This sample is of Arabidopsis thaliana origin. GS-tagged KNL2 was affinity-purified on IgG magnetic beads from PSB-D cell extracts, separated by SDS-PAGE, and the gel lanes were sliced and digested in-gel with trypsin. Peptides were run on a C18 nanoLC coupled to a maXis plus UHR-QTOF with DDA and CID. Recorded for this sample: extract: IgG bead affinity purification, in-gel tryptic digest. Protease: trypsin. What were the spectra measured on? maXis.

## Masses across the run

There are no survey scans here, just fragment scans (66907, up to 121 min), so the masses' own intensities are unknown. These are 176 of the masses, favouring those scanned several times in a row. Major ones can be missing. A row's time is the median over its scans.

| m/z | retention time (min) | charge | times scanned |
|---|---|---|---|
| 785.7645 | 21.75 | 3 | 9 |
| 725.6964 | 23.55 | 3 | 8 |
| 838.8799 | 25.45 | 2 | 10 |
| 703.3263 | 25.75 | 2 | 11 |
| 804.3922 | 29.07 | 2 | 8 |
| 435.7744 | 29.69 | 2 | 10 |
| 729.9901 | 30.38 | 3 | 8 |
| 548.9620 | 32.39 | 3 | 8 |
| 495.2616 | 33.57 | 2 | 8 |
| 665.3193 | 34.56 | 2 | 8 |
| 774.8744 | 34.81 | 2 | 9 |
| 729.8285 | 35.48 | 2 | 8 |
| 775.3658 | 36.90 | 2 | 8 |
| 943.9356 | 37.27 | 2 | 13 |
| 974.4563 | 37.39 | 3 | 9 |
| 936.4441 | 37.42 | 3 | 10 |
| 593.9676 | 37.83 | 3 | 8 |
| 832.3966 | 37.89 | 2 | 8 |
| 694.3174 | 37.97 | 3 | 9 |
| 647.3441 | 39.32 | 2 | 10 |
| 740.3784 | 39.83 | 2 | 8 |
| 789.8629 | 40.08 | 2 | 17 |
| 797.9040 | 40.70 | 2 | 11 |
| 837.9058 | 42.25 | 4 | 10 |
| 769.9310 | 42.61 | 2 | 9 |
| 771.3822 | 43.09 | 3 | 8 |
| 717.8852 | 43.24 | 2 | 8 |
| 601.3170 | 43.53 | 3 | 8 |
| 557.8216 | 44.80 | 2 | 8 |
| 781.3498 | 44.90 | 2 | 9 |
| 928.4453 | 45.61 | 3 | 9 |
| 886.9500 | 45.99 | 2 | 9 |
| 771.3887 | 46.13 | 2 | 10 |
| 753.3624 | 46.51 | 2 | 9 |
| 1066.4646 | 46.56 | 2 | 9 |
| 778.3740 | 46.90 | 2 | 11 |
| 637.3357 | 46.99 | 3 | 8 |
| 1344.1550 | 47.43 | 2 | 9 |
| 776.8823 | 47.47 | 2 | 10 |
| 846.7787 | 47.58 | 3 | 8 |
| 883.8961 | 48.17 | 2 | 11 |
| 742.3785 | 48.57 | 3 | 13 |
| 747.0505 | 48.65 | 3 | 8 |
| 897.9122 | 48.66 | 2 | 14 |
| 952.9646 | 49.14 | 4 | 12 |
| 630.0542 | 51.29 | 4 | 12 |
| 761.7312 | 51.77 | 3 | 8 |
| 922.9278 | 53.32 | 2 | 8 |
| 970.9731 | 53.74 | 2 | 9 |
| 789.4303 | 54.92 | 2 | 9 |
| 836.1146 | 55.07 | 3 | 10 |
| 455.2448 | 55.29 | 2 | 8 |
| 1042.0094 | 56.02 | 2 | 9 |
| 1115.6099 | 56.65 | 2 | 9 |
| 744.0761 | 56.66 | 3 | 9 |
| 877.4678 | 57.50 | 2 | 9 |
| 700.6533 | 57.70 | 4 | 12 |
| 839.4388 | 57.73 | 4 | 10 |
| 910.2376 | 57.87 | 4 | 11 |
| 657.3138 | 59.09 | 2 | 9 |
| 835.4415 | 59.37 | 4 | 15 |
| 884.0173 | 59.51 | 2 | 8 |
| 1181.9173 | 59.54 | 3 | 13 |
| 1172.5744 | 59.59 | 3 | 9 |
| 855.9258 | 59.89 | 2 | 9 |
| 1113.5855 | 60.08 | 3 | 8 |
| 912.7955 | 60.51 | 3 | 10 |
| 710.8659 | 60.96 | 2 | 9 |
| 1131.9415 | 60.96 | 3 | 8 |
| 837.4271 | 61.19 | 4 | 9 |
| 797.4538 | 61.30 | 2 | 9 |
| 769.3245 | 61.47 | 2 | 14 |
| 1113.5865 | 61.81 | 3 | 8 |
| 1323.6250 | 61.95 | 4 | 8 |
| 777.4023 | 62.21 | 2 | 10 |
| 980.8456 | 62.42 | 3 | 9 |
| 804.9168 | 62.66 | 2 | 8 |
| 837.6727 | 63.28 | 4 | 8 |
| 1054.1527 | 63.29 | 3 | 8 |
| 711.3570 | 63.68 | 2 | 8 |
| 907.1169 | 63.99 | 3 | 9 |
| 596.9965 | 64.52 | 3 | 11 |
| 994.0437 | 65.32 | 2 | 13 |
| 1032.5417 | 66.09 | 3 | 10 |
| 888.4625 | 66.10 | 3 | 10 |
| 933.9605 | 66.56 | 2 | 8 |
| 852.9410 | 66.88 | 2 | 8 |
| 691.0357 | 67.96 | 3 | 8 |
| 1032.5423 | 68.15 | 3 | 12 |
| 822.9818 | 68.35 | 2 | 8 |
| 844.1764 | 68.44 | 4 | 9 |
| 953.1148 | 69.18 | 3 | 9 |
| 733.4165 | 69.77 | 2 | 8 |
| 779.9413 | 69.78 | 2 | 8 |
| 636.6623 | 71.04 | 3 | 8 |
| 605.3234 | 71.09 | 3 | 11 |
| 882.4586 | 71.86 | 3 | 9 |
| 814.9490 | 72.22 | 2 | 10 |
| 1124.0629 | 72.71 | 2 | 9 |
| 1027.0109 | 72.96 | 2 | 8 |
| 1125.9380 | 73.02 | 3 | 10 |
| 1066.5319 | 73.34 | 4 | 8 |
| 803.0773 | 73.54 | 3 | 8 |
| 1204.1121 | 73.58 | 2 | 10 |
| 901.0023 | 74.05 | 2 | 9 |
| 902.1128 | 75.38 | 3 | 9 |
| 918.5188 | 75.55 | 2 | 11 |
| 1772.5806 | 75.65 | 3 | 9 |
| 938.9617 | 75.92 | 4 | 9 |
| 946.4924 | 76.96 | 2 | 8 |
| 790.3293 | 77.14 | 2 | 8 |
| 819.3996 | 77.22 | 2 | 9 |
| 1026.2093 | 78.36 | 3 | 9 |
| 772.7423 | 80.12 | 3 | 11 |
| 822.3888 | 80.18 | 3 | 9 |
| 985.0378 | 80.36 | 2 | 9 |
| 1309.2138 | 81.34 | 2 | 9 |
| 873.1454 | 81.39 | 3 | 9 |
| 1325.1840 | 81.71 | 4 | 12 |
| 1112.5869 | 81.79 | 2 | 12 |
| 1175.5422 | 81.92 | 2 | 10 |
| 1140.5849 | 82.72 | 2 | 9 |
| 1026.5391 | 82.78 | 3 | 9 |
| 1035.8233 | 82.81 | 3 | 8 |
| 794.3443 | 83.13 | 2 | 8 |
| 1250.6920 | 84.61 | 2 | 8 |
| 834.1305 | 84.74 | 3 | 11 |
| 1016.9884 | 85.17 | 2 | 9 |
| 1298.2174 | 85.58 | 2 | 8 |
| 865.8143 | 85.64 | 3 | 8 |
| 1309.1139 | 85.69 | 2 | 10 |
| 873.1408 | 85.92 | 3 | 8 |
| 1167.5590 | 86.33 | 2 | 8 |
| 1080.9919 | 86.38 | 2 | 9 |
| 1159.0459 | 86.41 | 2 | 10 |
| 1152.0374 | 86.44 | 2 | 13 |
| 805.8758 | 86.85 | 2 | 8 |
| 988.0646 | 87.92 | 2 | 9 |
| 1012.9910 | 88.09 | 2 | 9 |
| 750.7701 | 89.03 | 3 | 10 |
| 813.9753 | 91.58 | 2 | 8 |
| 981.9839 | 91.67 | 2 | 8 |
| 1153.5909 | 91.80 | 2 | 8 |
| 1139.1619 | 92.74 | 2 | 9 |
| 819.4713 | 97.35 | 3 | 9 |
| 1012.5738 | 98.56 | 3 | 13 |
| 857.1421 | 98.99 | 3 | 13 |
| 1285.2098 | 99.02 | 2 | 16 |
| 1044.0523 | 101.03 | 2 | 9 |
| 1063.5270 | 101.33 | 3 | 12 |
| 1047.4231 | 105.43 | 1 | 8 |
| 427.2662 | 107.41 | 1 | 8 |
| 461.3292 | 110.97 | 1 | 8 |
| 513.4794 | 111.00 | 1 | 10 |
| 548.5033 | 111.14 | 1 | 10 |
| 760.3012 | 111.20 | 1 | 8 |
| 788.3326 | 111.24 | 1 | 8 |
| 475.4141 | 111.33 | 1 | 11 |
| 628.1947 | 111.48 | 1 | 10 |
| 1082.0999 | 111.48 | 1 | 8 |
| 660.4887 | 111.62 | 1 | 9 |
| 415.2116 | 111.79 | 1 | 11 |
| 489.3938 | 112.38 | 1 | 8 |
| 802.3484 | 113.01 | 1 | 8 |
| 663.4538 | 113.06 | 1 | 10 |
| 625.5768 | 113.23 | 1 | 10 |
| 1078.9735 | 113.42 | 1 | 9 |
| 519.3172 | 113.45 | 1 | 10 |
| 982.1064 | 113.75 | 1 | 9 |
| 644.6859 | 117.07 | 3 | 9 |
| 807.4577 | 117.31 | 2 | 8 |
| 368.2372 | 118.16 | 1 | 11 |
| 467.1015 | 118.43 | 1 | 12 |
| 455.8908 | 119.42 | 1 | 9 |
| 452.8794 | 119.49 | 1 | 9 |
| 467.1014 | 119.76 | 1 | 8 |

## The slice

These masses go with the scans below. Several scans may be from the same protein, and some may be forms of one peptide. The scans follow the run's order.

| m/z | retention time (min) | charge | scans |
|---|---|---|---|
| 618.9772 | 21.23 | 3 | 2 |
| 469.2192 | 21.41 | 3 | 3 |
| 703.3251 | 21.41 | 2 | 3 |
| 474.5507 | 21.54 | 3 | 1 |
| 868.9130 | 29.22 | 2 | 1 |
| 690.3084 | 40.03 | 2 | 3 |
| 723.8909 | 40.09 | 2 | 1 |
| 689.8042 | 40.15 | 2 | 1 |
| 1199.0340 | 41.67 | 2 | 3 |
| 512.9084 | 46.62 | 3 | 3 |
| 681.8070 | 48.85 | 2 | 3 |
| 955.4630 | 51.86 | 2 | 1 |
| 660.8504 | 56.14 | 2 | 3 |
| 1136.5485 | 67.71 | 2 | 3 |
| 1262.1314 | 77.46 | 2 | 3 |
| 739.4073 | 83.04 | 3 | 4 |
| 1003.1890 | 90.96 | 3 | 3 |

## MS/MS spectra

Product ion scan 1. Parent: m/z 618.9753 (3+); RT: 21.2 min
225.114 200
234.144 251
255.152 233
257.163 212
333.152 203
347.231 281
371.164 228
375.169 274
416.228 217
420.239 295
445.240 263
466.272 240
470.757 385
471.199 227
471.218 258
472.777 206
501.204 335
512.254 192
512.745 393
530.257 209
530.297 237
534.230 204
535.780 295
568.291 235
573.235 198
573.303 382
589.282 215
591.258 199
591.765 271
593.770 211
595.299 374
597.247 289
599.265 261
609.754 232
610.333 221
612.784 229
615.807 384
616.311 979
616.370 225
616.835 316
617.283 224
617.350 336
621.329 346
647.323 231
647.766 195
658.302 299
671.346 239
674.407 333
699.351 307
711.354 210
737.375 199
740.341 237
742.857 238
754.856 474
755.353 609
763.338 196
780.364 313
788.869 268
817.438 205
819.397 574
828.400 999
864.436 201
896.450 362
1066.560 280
Fragment ions: 234.144 = y2, 347.231 = y3, 674.407 = y6, 470.757 = y8^2+, 699.351 = y12^2+, 828.400 = y14^2+, 595.299 = y15^3+, 671.346 = b6, 591.258 = b10^2+, 754.856 = b13^2+, 755.353 = y13-NH3^2+, 819.397 = y14-H2O^2+
Best match: AKEEGRDEHEIVDLSK
Conf.: strong

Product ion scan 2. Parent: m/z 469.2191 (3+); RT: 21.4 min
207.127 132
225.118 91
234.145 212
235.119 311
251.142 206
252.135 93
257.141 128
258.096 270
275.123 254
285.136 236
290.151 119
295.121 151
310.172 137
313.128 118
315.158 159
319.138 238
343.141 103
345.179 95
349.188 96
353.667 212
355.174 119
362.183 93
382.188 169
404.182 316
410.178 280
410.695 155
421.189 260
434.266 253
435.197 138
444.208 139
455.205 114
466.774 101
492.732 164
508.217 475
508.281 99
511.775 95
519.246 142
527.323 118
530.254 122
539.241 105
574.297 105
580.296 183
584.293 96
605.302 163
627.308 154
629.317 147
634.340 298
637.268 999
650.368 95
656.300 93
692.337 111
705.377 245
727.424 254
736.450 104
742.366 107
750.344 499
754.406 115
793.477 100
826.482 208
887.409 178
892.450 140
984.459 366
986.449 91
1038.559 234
Fragment ions: 290.151 = y2, 421.189 = y3, 508.217 = y4, 637.268 = y5, 319.138 = y5^2+, 750.344 = y6, 887.409 = y7, 444.208 = y7^2+, 984.459 = y8, 492.732 = y8^2+, 275.123 = b2, 519.246 = b4, 656.300 = b5, 435.197 = y7-H2O^2+, 404.182 = b3-H2O, 382.188 = internal HFP
Best match: HHFPHIESMDR
Conf.: very strong

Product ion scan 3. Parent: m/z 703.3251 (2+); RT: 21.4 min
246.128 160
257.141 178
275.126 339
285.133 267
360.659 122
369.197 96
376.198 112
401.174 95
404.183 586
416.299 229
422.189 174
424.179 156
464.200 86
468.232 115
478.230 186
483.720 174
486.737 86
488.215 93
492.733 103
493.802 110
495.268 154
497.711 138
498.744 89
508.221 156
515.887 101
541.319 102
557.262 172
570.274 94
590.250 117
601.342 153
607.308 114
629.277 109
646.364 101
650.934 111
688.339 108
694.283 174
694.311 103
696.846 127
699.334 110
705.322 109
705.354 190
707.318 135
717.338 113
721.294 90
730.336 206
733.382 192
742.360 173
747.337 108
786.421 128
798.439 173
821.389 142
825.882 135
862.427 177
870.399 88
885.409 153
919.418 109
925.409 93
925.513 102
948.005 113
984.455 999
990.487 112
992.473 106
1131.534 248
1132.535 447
The same neutral mass as scan 2, in a different charge state and at about the same time. Shared peaks include scan 2's b2, y4, y8 and y8^2+.
Fragment ions: 508.221 = y4, 984.455 = y8, 492.733 = y8^2+, 1131.534 = y9, 275.126 = b2, 422.189 = b3, 483.720 = y8-H2O^2+, 557.262 = y9-H2O^2+, 404.183 = b3-H2O, 376.198 = b6-H2O^2+, 694.311 = p-H2O^2+
Best match: HHFPHIESMDR
Conf.: strong

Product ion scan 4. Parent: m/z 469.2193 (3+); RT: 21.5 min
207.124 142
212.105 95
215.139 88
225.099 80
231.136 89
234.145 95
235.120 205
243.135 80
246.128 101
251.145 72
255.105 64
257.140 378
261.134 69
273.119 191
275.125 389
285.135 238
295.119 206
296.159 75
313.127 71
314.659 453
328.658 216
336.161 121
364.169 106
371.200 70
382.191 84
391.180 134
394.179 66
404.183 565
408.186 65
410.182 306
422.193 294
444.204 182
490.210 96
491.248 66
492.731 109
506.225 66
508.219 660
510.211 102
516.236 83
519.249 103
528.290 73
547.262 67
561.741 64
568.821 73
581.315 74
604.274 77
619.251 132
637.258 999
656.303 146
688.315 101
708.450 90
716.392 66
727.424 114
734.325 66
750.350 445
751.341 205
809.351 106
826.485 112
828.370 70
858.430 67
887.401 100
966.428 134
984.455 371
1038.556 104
The same neutral mass as scan 3, at another charge and at about the same time. Shared peaks include that scan's b2, b3, y4, y8 and y8^2+.
Fragment ions: 508.219 = y4, 637.258 = y5, 750.350 = y6, 887.401 = y7, 444.204 = y7^2+, 984.455 = y8, 492.731 = y8^2+, 275.125 = b2, 422.193 = b3, 519.249 = b4, 656.303 = b5, 328.658 = b5^2+, 273.119 = y2-NH3, 490.210 = y4-H2O, 619.251 = y5-H2O, 404.183 = b3-H2O, 491.248 = a4, 207.124 = internal PH-CO, 215.139 = internal IE-CO, 235.120 = internal PH, 243.135 = internal IE, 257.140 = internal HF-CO, 285.135 = internal HF
Best match: HHFPHIESMDR
Conf.: very strong

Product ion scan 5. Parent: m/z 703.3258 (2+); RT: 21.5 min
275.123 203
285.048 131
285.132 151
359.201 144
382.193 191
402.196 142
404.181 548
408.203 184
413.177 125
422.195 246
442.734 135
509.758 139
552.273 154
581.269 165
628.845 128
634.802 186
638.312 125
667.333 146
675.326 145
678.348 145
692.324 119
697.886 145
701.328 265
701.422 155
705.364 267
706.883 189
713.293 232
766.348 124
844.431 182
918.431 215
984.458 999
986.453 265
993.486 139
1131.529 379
The same neutral mass as scan 4, at another charge and at about the same time. The peaks in common include scan 4's b2, b3 and y8.
Fragment ions: 984.458 = y8, 1131.529 = y9, 634.802 = y10^2+, 275.123 = b2, 422.195 = b3, 404.181 = b3-H2O
Best match: HHFPHIESMDR
Conf.: strong

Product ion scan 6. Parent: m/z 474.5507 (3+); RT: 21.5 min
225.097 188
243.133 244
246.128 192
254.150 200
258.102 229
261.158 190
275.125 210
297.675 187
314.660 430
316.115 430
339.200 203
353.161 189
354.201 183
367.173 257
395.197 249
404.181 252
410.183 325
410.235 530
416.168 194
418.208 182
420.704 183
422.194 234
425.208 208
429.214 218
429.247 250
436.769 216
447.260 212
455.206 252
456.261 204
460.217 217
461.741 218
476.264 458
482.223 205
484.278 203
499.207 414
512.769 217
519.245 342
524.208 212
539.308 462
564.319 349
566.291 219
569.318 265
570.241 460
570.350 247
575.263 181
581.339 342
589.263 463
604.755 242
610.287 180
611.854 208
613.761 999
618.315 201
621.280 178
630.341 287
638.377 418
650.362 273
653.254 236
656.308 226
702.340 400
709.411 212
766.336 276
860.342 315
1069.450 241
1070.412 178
Compared with scan 4, this peptide measures about 15.99 Da heavier. Recurring here: scan 4's b2, b3, b4 and b5. Moved by the same mass: scan 4's y4 to 524.208, y5 to 653.254, y6 to 766.336.
Fragment ions: 524.208 = y4, 653.254 = y5, 766.336 = y6, 275.125 = b2, 422.194 = b3, 519.245 = b4, 656.308 = b5, 460.217 = y4-CH4SO, 702.340 = y6-CH4SO, 404.181 = b3-H2O
Best match: HHFPHIESM(ox)DR
Conf.: strong

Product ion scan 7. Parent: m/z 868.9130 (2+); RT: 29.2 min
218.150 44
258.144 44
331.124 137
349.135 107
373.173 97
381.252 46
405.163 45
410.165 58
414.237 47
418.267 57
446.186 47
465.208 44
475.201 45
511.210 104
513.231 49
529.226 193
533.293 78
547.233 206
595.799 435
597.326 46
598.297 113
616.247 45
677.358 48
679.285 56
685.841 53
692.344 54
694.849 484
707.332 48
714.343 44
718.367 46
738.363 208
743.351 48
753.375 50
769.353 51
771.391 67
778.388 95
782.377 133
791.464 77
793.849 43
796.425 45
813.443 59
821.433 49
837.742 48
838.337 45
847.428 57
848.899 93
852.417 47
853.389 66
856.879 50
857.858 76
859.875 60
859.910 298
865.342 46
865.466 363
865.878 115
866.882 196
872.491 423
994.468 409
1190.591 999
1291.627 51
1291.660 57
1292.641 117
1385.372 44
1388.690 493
Fragment ions: 218.150 = y2, 418.267 = y4, 533.293 = y5, 778.388 = y8, 994.468 = y10, 1190.591 = y12, 595.799 = y12^2+, 1291.627 = y13, 1388.690 = y14, 694.849 = y14^2+, 738.363 = y15^2+, 349.135 = b4, 446.186 = b5, 547.233 = b6, 743.351 = b8, 685.841 = y14-H2O^2+, 331.124 = b4-H2O, 529.226 = b6-H2O, 859.910 = p-H2O^2+, 373.173 = internal SSPT
Best match: SSSSPTPVTDSSADSLAK
Conf.: very strong

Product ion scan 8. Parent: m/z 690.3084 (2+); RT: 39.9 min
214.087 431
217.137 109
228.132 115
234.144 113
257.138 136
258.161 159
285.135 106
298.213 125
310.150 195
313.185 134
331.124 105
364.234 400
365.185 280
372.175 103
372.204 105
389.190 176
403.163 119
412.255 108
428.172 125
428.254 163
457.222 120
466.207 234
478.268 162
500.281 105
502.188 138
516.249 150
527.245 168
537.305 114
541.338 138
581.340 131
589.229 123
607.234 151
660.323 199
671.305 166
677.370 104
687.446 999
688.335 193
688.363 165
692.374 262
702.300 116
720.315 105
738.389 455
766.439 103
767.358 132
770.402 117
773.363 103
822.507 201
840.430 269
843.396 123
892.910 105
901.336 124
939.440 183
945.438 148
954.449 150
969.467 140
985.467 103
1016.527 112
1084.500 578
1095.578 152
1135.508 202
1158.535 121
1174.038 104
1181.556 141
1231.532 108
Fragment ions: 234.144 = y2, 365.185 = y3, 478.268 = y4, 677.370 = y6, 840.430 = y7, 969.467 = y8, 1084.500 = y9, 1231.532 = y10, 901.336 = b7
Best match: FM(ox)DEYQAIMSK with an M+1 precursor
Conf.: very strong

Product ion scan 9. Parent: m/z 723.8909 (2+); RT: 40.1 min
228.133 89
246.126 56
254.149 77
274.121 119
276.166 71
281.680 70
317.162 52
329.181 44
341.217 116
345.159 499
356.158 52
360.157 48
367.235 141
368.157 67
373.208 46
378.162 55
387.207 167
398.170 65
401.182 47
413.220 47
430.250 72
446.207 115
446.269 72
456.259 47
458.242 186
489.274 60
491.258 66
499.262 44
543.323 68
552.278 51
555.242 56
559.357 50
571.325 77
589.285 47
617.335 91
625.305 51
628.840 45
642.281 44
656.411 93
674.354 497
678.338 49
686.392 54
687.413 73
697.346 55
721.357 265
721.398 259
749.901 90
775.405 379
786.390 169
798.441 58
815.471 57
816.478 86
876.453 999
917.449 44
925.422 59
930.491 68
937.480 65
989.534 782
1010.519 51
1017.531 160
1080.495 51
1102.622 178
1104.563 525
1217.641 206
Fragment ions: 276.166 = y2, 489.274 = y4, 617.335 = y5, 674.354 = y6, 775.405 = y7, 876.453 = y8, 989.534 = y9, 1102.622 = y10, 345.159 = b3, 458.242 = b4, 571.325 = b5, 317.162 = a3, 430.250 = a4, 246.126 = internal LC(cam)-CO, 274.121 = internal LC(cam), 373.208 = internal LTTG, 387.207 = internal LC(cam)L
Best match: ALC(cam)LLTTGQNVTR
Conf.: very strong
Probably mixed in: NLLSSDQQLAVTR, 2+, precursor 722.89. Ions: 228.133 = b2, 341.217 = b3, 446.269 = y4, 559.357 = y5, 687.413 = y6, 815.471 = y7, 1017.531 = y9, 1104.563 = y10, 1217.641 = y11

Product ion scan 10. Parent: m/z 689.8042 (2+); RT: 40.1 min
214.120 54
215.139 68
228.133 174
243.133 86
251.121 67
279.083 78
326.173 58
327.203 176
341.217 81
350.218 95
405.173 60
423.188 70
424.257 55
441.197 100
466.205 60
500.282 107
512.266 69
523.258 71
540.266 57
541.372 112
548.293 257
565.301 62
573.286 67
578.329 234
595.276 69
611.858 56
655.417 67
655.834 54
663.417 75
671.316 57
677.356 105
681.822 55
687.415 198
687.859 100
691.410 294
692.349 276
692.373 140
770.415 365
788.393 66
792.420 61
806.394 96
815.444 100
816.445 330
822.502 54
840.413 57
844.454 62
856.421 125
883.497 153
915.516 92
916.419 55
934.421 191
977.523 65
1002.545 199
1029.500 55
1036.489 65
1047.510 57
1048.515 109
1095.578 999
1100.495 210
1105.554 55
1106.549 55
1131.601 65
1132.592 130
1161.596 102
Fragment ions: 565.301 = y5, 856.421 = y7, 1100.495 = y9, 792.420 = y7-CH4SO, 1036.489 = y9-CH4SO, 251.121 = a2
Best match: FMDEYQAIM(ox)SK
Conf.: strong

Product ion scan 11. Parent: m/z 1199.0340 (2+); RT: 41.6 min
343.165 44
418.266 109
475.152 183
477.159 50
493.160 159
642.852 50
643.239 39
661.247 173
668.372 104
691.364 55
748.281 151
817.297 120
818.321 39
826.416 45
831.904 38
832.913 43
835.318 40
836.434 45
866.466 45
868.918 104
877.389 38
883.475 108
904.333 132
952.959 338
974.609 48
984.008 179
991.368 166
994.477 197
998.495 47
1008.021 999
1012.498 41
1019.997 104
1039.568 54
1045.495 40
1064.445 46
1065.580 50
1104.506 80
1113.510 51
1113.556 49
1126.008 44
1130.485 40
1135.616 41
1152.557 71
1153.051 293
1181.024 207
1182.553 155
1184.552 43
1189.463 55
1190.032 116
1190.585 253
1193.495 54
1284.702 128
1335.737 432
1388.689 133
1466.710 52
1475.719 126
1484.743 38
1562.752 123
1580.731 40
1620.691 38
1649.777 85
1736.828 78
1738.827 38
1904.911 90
Relative to scan 7, this peptide measures about 660.24 Da heavier. Recurring here: that scan's y4, y10, y12 and y14.
Fragment ions: 418.266 = y4, 691.364 = y7, 994.477 = y10, 1190.585 = y12, 1388.689 = y14, 1475.719 = y15, 1562.752 = y16, 1649.777 = y17, 1736.828 = y18, 868.918 = y18^2+, 1904.911 = y20, 952.959 = y20^2+, 1104.506 = y23^2+, 493.160 = b4, 661.247 = b6, 748.281 = b7, 835.318 = b8, 475.152 = b4-H2O, 643.239 = b6-H2O, 817.297 = b8-H2O, 904.333 = b9-H2O, 991.368 = b10-H2O, 1189.463 = b12-H2O, 1190.032 = p-H2O^2+
Best match: (ac)-M(ox)ESSPASSSSPTPVTDSSADSLAK
Conf.: strong

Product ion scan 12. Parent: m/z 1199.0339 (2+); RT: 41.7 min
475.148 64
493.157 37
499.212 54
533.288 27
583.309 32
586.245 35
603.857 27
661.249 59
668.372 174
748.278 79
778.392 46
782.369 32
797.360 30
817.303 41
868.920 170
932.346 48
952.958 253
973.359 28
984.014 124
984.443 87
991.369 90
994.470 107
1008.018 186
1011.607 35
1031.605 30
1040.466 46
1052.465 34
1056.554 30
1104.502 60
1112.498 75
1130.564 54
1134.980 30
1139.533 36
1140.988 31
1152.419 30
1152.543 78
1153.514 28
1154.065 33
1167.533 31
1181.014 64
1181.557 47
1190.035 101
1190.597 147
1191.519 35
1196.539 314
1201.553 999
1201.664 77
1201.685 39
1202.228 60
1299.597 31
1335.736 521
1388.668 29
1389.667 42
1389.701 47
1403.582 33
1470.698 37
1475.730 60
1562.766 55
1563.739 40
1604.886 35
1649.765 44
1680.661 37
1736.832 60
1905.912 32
The same precursor as scan 11 and at about the same time. Recurring here: that scan's y14, y15, y16, y17, y18, y18^2+, y20^2+ and y23^2+.
Fragment ions: 533.288 = y5, 778.392 = y8, 994.470 = y10, 1190.597 = y12, 1388.668 = y14, 1475.730 = y15, 1562.766 = y16, 1649.765 = y17, 1736.832 = y18, 868.920 = y18^2+, 952.958 = y20^2+, 1104.502 = y23^2+, 493.157 = b4, 661.249 = b6, 748.278 = b7, 1403.582 = b14, 475.148 = b4-H2O, 817.303 = b8-H2O, 991.369 = b10-H2O, 1190.035 = p-H2O^2+, 1389.667 = y14 isotope
Best match: (ac)-M(ox)ESSPASSSSPTPVTDSSADSLAK
Conf.: strong

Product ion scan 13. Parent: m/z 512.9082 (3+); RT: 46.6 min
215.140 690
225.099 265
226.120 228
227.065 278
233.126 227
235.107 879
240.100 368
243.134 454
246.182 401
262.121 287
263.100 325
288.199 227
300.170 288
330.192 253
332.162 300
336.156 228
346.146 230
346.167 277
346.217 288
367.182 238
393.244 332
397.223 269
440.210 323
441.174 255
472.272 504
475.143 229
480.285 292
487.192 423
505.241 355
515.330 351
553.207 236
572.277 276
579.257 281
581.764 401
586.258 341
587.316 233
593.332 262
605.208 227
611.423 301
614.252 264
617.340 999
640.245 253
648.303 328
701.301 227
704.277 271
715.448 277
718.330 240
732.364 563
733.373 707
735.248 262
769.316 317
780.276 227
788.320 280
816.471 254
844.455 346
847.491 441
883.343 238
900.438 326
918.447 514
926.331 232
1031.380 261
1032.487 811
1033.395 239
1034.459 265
Fragment ions: 246.182 = y2, 393.244 = y3, 480.285 = y4, 617.340 = y5, 732.364 = y6, 918.447 = y7, 1032.487 = y8, 243.134 = b2, 300.170 = y5-H2O^2+, 900.438 = y7-H2O, 581.764 = y9-NH3^2+, 788.320 = b6-NH3, 215.140 = a2, 487.192 = internal DHSF
Best match: LEDFNWDHSFVK
Conf.: very strong

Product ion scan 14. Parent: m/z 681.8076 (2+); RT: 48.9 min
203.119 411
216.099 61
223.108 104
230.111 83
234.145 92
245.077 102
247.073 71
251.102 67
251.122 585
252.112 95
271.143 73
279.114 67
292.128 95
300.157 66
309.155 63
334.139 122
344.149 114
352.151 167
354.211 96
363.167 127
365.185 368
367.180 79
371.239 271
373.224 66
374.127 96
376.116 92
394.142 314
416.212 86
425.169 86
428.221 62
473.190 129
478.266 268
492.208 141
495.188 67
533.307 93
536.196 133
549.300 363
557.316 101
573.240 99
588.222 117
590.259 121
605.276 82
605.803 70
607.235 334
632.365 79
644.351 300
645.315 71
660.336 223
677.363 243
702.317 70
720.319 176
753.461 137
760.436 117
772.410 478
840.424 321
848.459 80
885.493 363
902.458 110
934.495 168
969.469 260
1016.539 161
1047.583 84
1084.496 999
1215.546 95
Relative to scan 10, this peptide measures about 15.99 Da lighter. Shifted by that mass: that scan's y5 to 549.300, y7 to 840.424, y9 to 1084.496.
Fragment ions: 234.145 = y2, 365.185 = y3, 478.266 = y4, 549.300 = y5, 677.363 = y6, 840.424 = y7, 969.469 = y8, 1084.496 = y9, 1215.546 = y10, 279.114 = b2, 394.142 = b3, 660.336 = y6-NH3, 251.122 = a2, 363.167 = internal YQA, 376.116 = internal MDE, 492.208 = internal EYQA, 536.196 = internal DEYQ
Best match: FMDEYQAIMSK
Conf.: very strong

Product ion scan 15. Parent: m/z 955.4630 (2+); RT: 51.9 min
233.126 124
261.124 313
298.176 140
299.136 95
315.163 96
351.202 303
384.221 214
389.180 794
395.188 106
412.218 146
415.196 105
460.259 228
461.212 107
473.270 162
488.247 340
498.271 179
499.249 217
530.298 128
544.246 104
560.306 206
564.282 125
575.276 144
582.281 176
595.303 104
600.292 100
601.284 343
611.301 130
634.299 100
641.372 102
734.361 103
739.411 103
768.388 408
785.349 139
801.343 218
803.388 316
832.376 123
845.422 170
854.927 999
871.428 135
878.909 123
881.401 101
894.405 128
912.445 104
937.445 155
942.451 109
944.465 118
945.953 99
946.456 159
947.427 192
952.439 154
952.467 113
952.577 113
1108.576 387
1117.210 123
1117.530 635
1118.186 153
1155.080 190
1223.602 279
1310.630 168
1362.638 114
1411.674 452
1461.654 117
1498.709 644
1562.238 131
Fragment ions: 351.202 = y3, 498.271 = y4, 739.411 = y6, 1108.576 = y10, 1223.602 = y11, 1310.630 = y12, 1411.674 = y13, 1498.709 = y14, 854.927 = y16^2+, 299.136 = b3, 412.218 = b4, 499.249 = b5, 600.292 = b6, 395.188 = b4-NH3, 582.281 = b6-H2O, 881.401 = b9-H2O, 384.221 = a4, 946.456 = p-H2O^2+, 298.176 = internal PLS, 601.284 = internal PLSTSD
Best match: SNPLSTSDPNSAQIFFGK
Conf.: strong

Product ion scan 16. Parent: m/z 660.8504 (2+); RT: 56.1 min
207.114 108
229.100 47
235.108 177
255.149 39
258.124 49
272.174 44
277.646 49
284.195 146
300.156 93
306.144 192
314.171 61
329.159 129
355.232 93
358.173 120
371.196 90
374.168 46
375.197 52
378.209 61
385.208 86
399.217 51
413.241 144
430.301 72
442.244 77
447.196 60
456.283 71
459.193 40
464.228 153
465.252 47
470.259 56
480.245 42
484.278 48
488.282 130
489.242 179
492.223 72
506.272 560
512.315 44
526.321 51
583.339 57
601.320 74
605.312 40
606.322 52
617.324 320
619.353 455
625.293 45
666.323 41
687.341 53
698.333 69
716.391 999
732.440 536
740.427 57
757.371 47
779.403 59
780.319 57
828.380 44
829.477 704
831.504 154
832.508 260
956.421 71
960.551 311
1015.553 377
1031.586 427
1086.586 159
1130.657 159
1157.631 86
Fragment ions: 375.197 = y3, 488.282 = y4, 617.324 = y5, 716.391 = y6, 829.477 = y7, 1015.553 = y8, 1086.586 = y9, 1157.631 = y10, 235.108 = b2, 306.144 = b3, 492.223 = b4, 605.312 = b5, 358.173 = y3-NH3, 300.156 = y5-H2O^2+, 207.114 = a2, 464.228 = a4, 314.171 = internal EIA, 329.159 = internal AAW, 413.241 = internal VEIA, 442.244 = internal AAWI
Best match: YAAWIVEIAER
Conf.: very strong

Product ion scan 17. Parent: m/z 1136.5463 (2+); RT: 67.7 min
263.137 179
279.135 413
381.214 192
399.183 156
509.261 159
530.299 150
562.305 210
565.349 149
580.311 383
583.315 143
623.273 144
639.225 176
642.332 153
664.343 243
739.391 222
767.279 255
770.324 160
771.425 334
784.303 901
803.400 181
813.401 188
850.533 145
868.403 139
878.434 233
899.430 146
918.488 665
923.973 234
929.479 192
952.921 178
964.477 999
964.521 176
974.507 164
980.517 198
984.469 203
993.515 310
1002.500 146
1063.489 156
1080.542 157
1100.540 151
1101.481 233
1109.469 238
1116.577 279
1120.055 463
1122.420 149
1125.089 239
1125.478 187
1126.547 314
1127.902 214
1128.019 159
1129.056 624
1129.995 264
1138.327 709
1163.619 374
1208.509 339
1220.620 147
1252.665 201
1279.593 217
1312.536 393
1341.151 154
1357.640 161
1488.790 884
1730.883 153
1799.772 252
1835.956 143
Fragment ions: 381.214 = y3, 580.311 = y5, 993.515 = y8, 1163.619 = y10, 1488.790 = y13, 1730.883 = y15, 784.303 = b6, 1109.469 = b9, 1279.593 = b11, 562.305 = y5-H2O, 639.225 = b5-NH3, 767.279 = b6-NH3, 1128.019 = p-NH3^2+
Best match: YC(cam)FANQPDIGLWNIAQFSK
Conf.: strong

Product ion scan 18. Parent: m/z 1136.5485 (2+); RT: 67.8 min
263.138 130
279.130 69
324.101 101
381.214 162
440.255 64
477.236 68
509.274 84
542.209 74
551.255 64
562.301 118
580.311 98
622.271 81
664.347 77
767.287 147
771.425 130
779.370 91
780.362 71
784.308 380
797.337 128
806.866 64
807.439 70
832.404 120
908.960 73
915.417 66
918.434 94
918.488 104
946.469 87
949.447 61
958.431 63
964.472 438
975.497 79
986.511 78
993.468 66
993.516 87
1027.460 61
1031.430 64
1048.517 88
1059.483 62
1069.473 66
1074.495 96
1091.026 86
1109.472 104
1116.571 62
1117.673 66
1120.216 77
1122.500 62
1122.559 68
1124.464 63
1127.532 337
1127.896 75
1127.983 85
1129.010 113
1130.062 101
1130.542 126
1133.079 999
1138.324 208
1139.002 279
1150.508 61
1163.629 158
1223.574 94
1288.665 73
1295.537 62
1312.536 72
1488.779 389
Same precursor as scan 17 and at about the same time. Shared peaks include that scan's b6, b9, y3, y5, y8, y10 and y13.
Fragment ions: 381.214 = y3, 509.274 = y4, 580.311 = y5, 807.439 = y7, 993.516 = y8, 1163.629 = y10, 1488.779 = y13, 324.101 = b2, 542.209 = b4, 784.308 = b6, 1109.472 = b9, 562.301 = y5-H2O, 975.497 = y8-H2O, 767.287 = b6-NH3, 1127.532 = p-H2O^2+
Best match: YC(cam)FANQPDIGLWNIAQFSK
Conf.: very strong

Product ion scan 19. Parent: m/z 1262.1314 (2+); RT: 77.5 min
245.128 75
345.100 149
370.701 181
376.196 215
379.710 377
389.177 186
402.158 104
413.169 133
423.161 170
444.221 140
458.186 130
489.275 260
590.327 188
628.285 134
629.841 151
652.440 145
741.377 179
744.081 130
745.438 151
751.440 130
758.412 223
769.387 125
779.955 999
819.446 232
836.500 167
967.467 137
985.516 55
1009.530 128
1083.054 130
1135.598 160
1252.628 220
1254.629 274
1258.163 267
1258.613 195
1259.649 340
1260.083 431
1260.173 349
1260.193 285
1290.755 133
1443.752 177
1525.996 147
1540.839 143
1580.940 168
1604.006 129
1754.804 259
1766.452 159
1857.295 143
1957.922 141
Fragment ions: 590.327 = y5, 1259.649 = y11, 745.438 = b6, 1135.598 = b9, 967.467 = b16^2+
Best match: IYIARQDQFEIPNSEELAQMK
Conf.: weak

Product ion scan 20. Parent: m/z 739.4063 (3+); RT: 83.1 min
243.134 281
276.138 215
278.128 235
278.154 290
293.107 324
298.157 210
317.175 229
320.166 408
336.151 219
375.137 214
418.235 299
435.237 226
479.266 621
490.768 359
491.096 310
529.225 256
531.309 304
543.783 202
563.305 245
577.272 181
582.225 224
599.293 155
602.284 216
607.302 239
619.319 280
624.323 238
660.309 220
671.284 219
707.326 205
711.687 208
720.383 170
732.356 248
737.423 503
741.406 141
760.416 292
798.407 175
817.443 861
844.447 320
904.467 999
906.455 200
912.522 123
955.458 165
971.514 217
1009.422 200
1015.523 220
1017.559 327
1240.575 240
Fragment ions: 418.235 = y4, 531.309 = y5, 760.416 = y8, 817.443 = y9, 904.467 = y10, 1017.559 = y11, 844.447 = b8
Best match: QASITTELIEIISGASALEAAK
Conf.: strong

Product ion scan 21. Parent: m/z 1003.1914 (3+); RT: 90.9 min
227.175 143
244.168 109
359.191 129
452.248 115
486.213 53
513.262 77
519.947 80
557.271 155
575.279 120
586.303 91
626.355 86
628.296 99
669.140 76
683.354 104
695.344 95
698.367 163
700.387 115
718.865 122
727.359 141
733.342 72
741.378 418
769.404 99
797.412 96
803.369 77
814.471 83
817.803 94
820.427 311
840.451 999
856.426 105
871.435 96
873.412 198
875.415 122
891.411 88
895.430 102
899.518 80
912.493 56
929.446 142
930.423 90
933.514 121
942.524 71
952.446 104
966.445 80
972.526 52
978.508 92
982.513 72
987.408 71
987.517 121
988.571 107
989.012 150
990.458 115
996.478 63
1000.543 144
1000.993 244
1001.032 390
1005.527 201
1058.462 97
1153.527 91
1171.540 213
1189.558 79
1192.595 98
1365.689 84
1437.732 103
Fragment ions: 244.168 = y2, 359.191 = y3, 700.387 = y6, 942.524 = y8, 698.367 = b7, 1153.527 = b11, 1365.689 = b13, 683.354 = y6-NH3, 452.248 = b5-H2O
Best match: VSPSVEVDDPQLVAWSVSVAELLDLDPK
Conf.: strong

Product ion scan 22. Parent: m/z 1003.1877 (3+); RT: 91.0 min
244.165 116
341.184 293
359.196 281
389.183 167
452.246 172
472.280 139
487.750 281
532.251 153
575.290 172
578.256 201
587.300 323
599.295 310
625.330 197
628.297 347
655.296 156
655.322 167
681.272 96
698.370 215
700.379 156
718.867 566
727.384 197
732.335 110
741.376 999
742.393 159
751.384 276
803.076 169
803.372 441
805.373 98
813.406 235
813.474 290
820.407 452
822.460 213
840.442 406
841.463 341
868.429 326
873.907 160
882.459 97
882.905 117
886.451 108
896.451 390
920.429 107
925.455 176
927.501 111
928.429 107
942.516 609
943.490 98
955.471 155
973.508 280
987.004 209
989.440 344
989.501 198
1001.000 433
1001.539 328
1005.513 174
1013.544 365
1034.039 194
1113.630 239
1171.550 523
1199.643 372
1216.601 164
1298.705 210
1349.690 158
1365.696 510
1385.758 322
Same precursor as scan 21 and at about the same time. Shared peaks include scan 21's b7, b13, y2, y3, y6 and y8.
Fragment ions: 244.165 = y2, 359.196 = y3, 472.280 = y4, 587.300 = y5, 700.379 = y6, 813.474 = y7, 942.516 = y8, 1013.544 = y9, 1199.643 = y11, 1298.705 = y12, 1385.758 = y13, 599.295 = b6, 698.370 = b7, 813.406 = b8, 928.429 = b9, 1365.696 = b13, 341.184 = y3-H2O, 452.246 = b5-H2O
Best match: VSPSVEVDDPQLVAWSVSVAELLDLDPK
Conf.: very strong

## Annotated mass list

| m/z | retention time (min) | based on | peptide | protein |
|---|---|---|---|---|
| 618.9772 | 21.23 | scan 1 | AKEEGRDEHEIVDLSK | NPC3 |
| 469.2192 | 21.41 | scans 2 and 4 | HHFPHIESMDR | Selenoprotein O (A0A178U9F5) |
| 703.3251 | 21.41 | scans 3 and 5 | HHFPHIESMDR | Selenoprotein O (A0A178U9F5) |
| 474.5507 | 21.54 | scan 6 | HHFPHIESM(ox)DR | Selenoprotein O (A0A178U9F5) |
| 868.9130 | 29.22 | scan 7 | SSSSPTPVTDSSADSLAK | Selenoprotein O (A0A178U9F5) |
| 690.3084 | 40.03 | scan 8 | FM(ox)DEYQAIMSK with an M+1 precursor | Selenoprotein O (A0A178U9F5) |
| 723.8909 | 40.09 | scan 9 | ALC(cam)LLTTGQNVTR | Selenoprotein O (A0A178U9F5) |
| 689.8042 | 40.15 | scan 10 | FMDEYQAIM(ox)SK | Selenoprotein O (A0A178U9F5) |
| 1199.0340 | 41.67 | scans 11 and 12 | (ac)-M(ox)ESSPASSSSPTPVTDSSADSLAK | Selenoprotein O (A0A178U9F5) |
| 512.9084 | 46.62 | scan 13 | LEDFNWDHSFVK | Selenoprotein O (A0A178U9F5) |
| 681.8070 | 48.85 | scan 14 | FMDEYQAIMSK | Selenoprotein O (A0A178U9F5) |
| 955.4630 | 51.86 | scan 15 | SNPLSTSDPNSAQIFFGK | NPC3 |
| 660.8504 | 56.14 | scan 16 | YAAWIVEIAER | Selenoprotein O (A0A178U9F5) |
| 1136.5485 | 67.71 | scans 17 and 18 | YC(cam)FANQPDIGLWNIAQFSK | Selenoprotein O (A0A178U9F5) |
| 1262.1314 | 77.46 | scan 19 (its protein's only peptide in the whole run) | IYIARQDQFEIPNSEELAQMK (uncertain) | HOP2, if the peptide is right (rests on one peptide) |
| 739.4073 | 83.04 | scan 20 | QASITTELIEIISGASALEAAK | ATPC |
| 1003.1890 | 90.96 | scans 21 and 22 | VSPSVEVDDPQLVAWSVSVAELLDLDPK | Selenoprotein O (A0A178U9F5) |

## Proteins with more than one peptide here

- Scans 1 and 15: 2 peptides of Non-specific phospholipase C3 (NPC3, Q9SRQ6). These scans cover residues 53-70 and 485-500 of its 523 residues.
- Scans 2, 3, 4, 5, 6, 7, 8, 9, 10, 11, 12, 13, 14, 16, 17, 18, 21 and 22: 9 peptides of Selenoprotein O (AXX17_At5g12450, A0A178U9F5). These scans cover residues 49-72, 92-103, 126-153, 256-268, 321-331, 354-364, 421-439 and 463-473 of its 633 residues.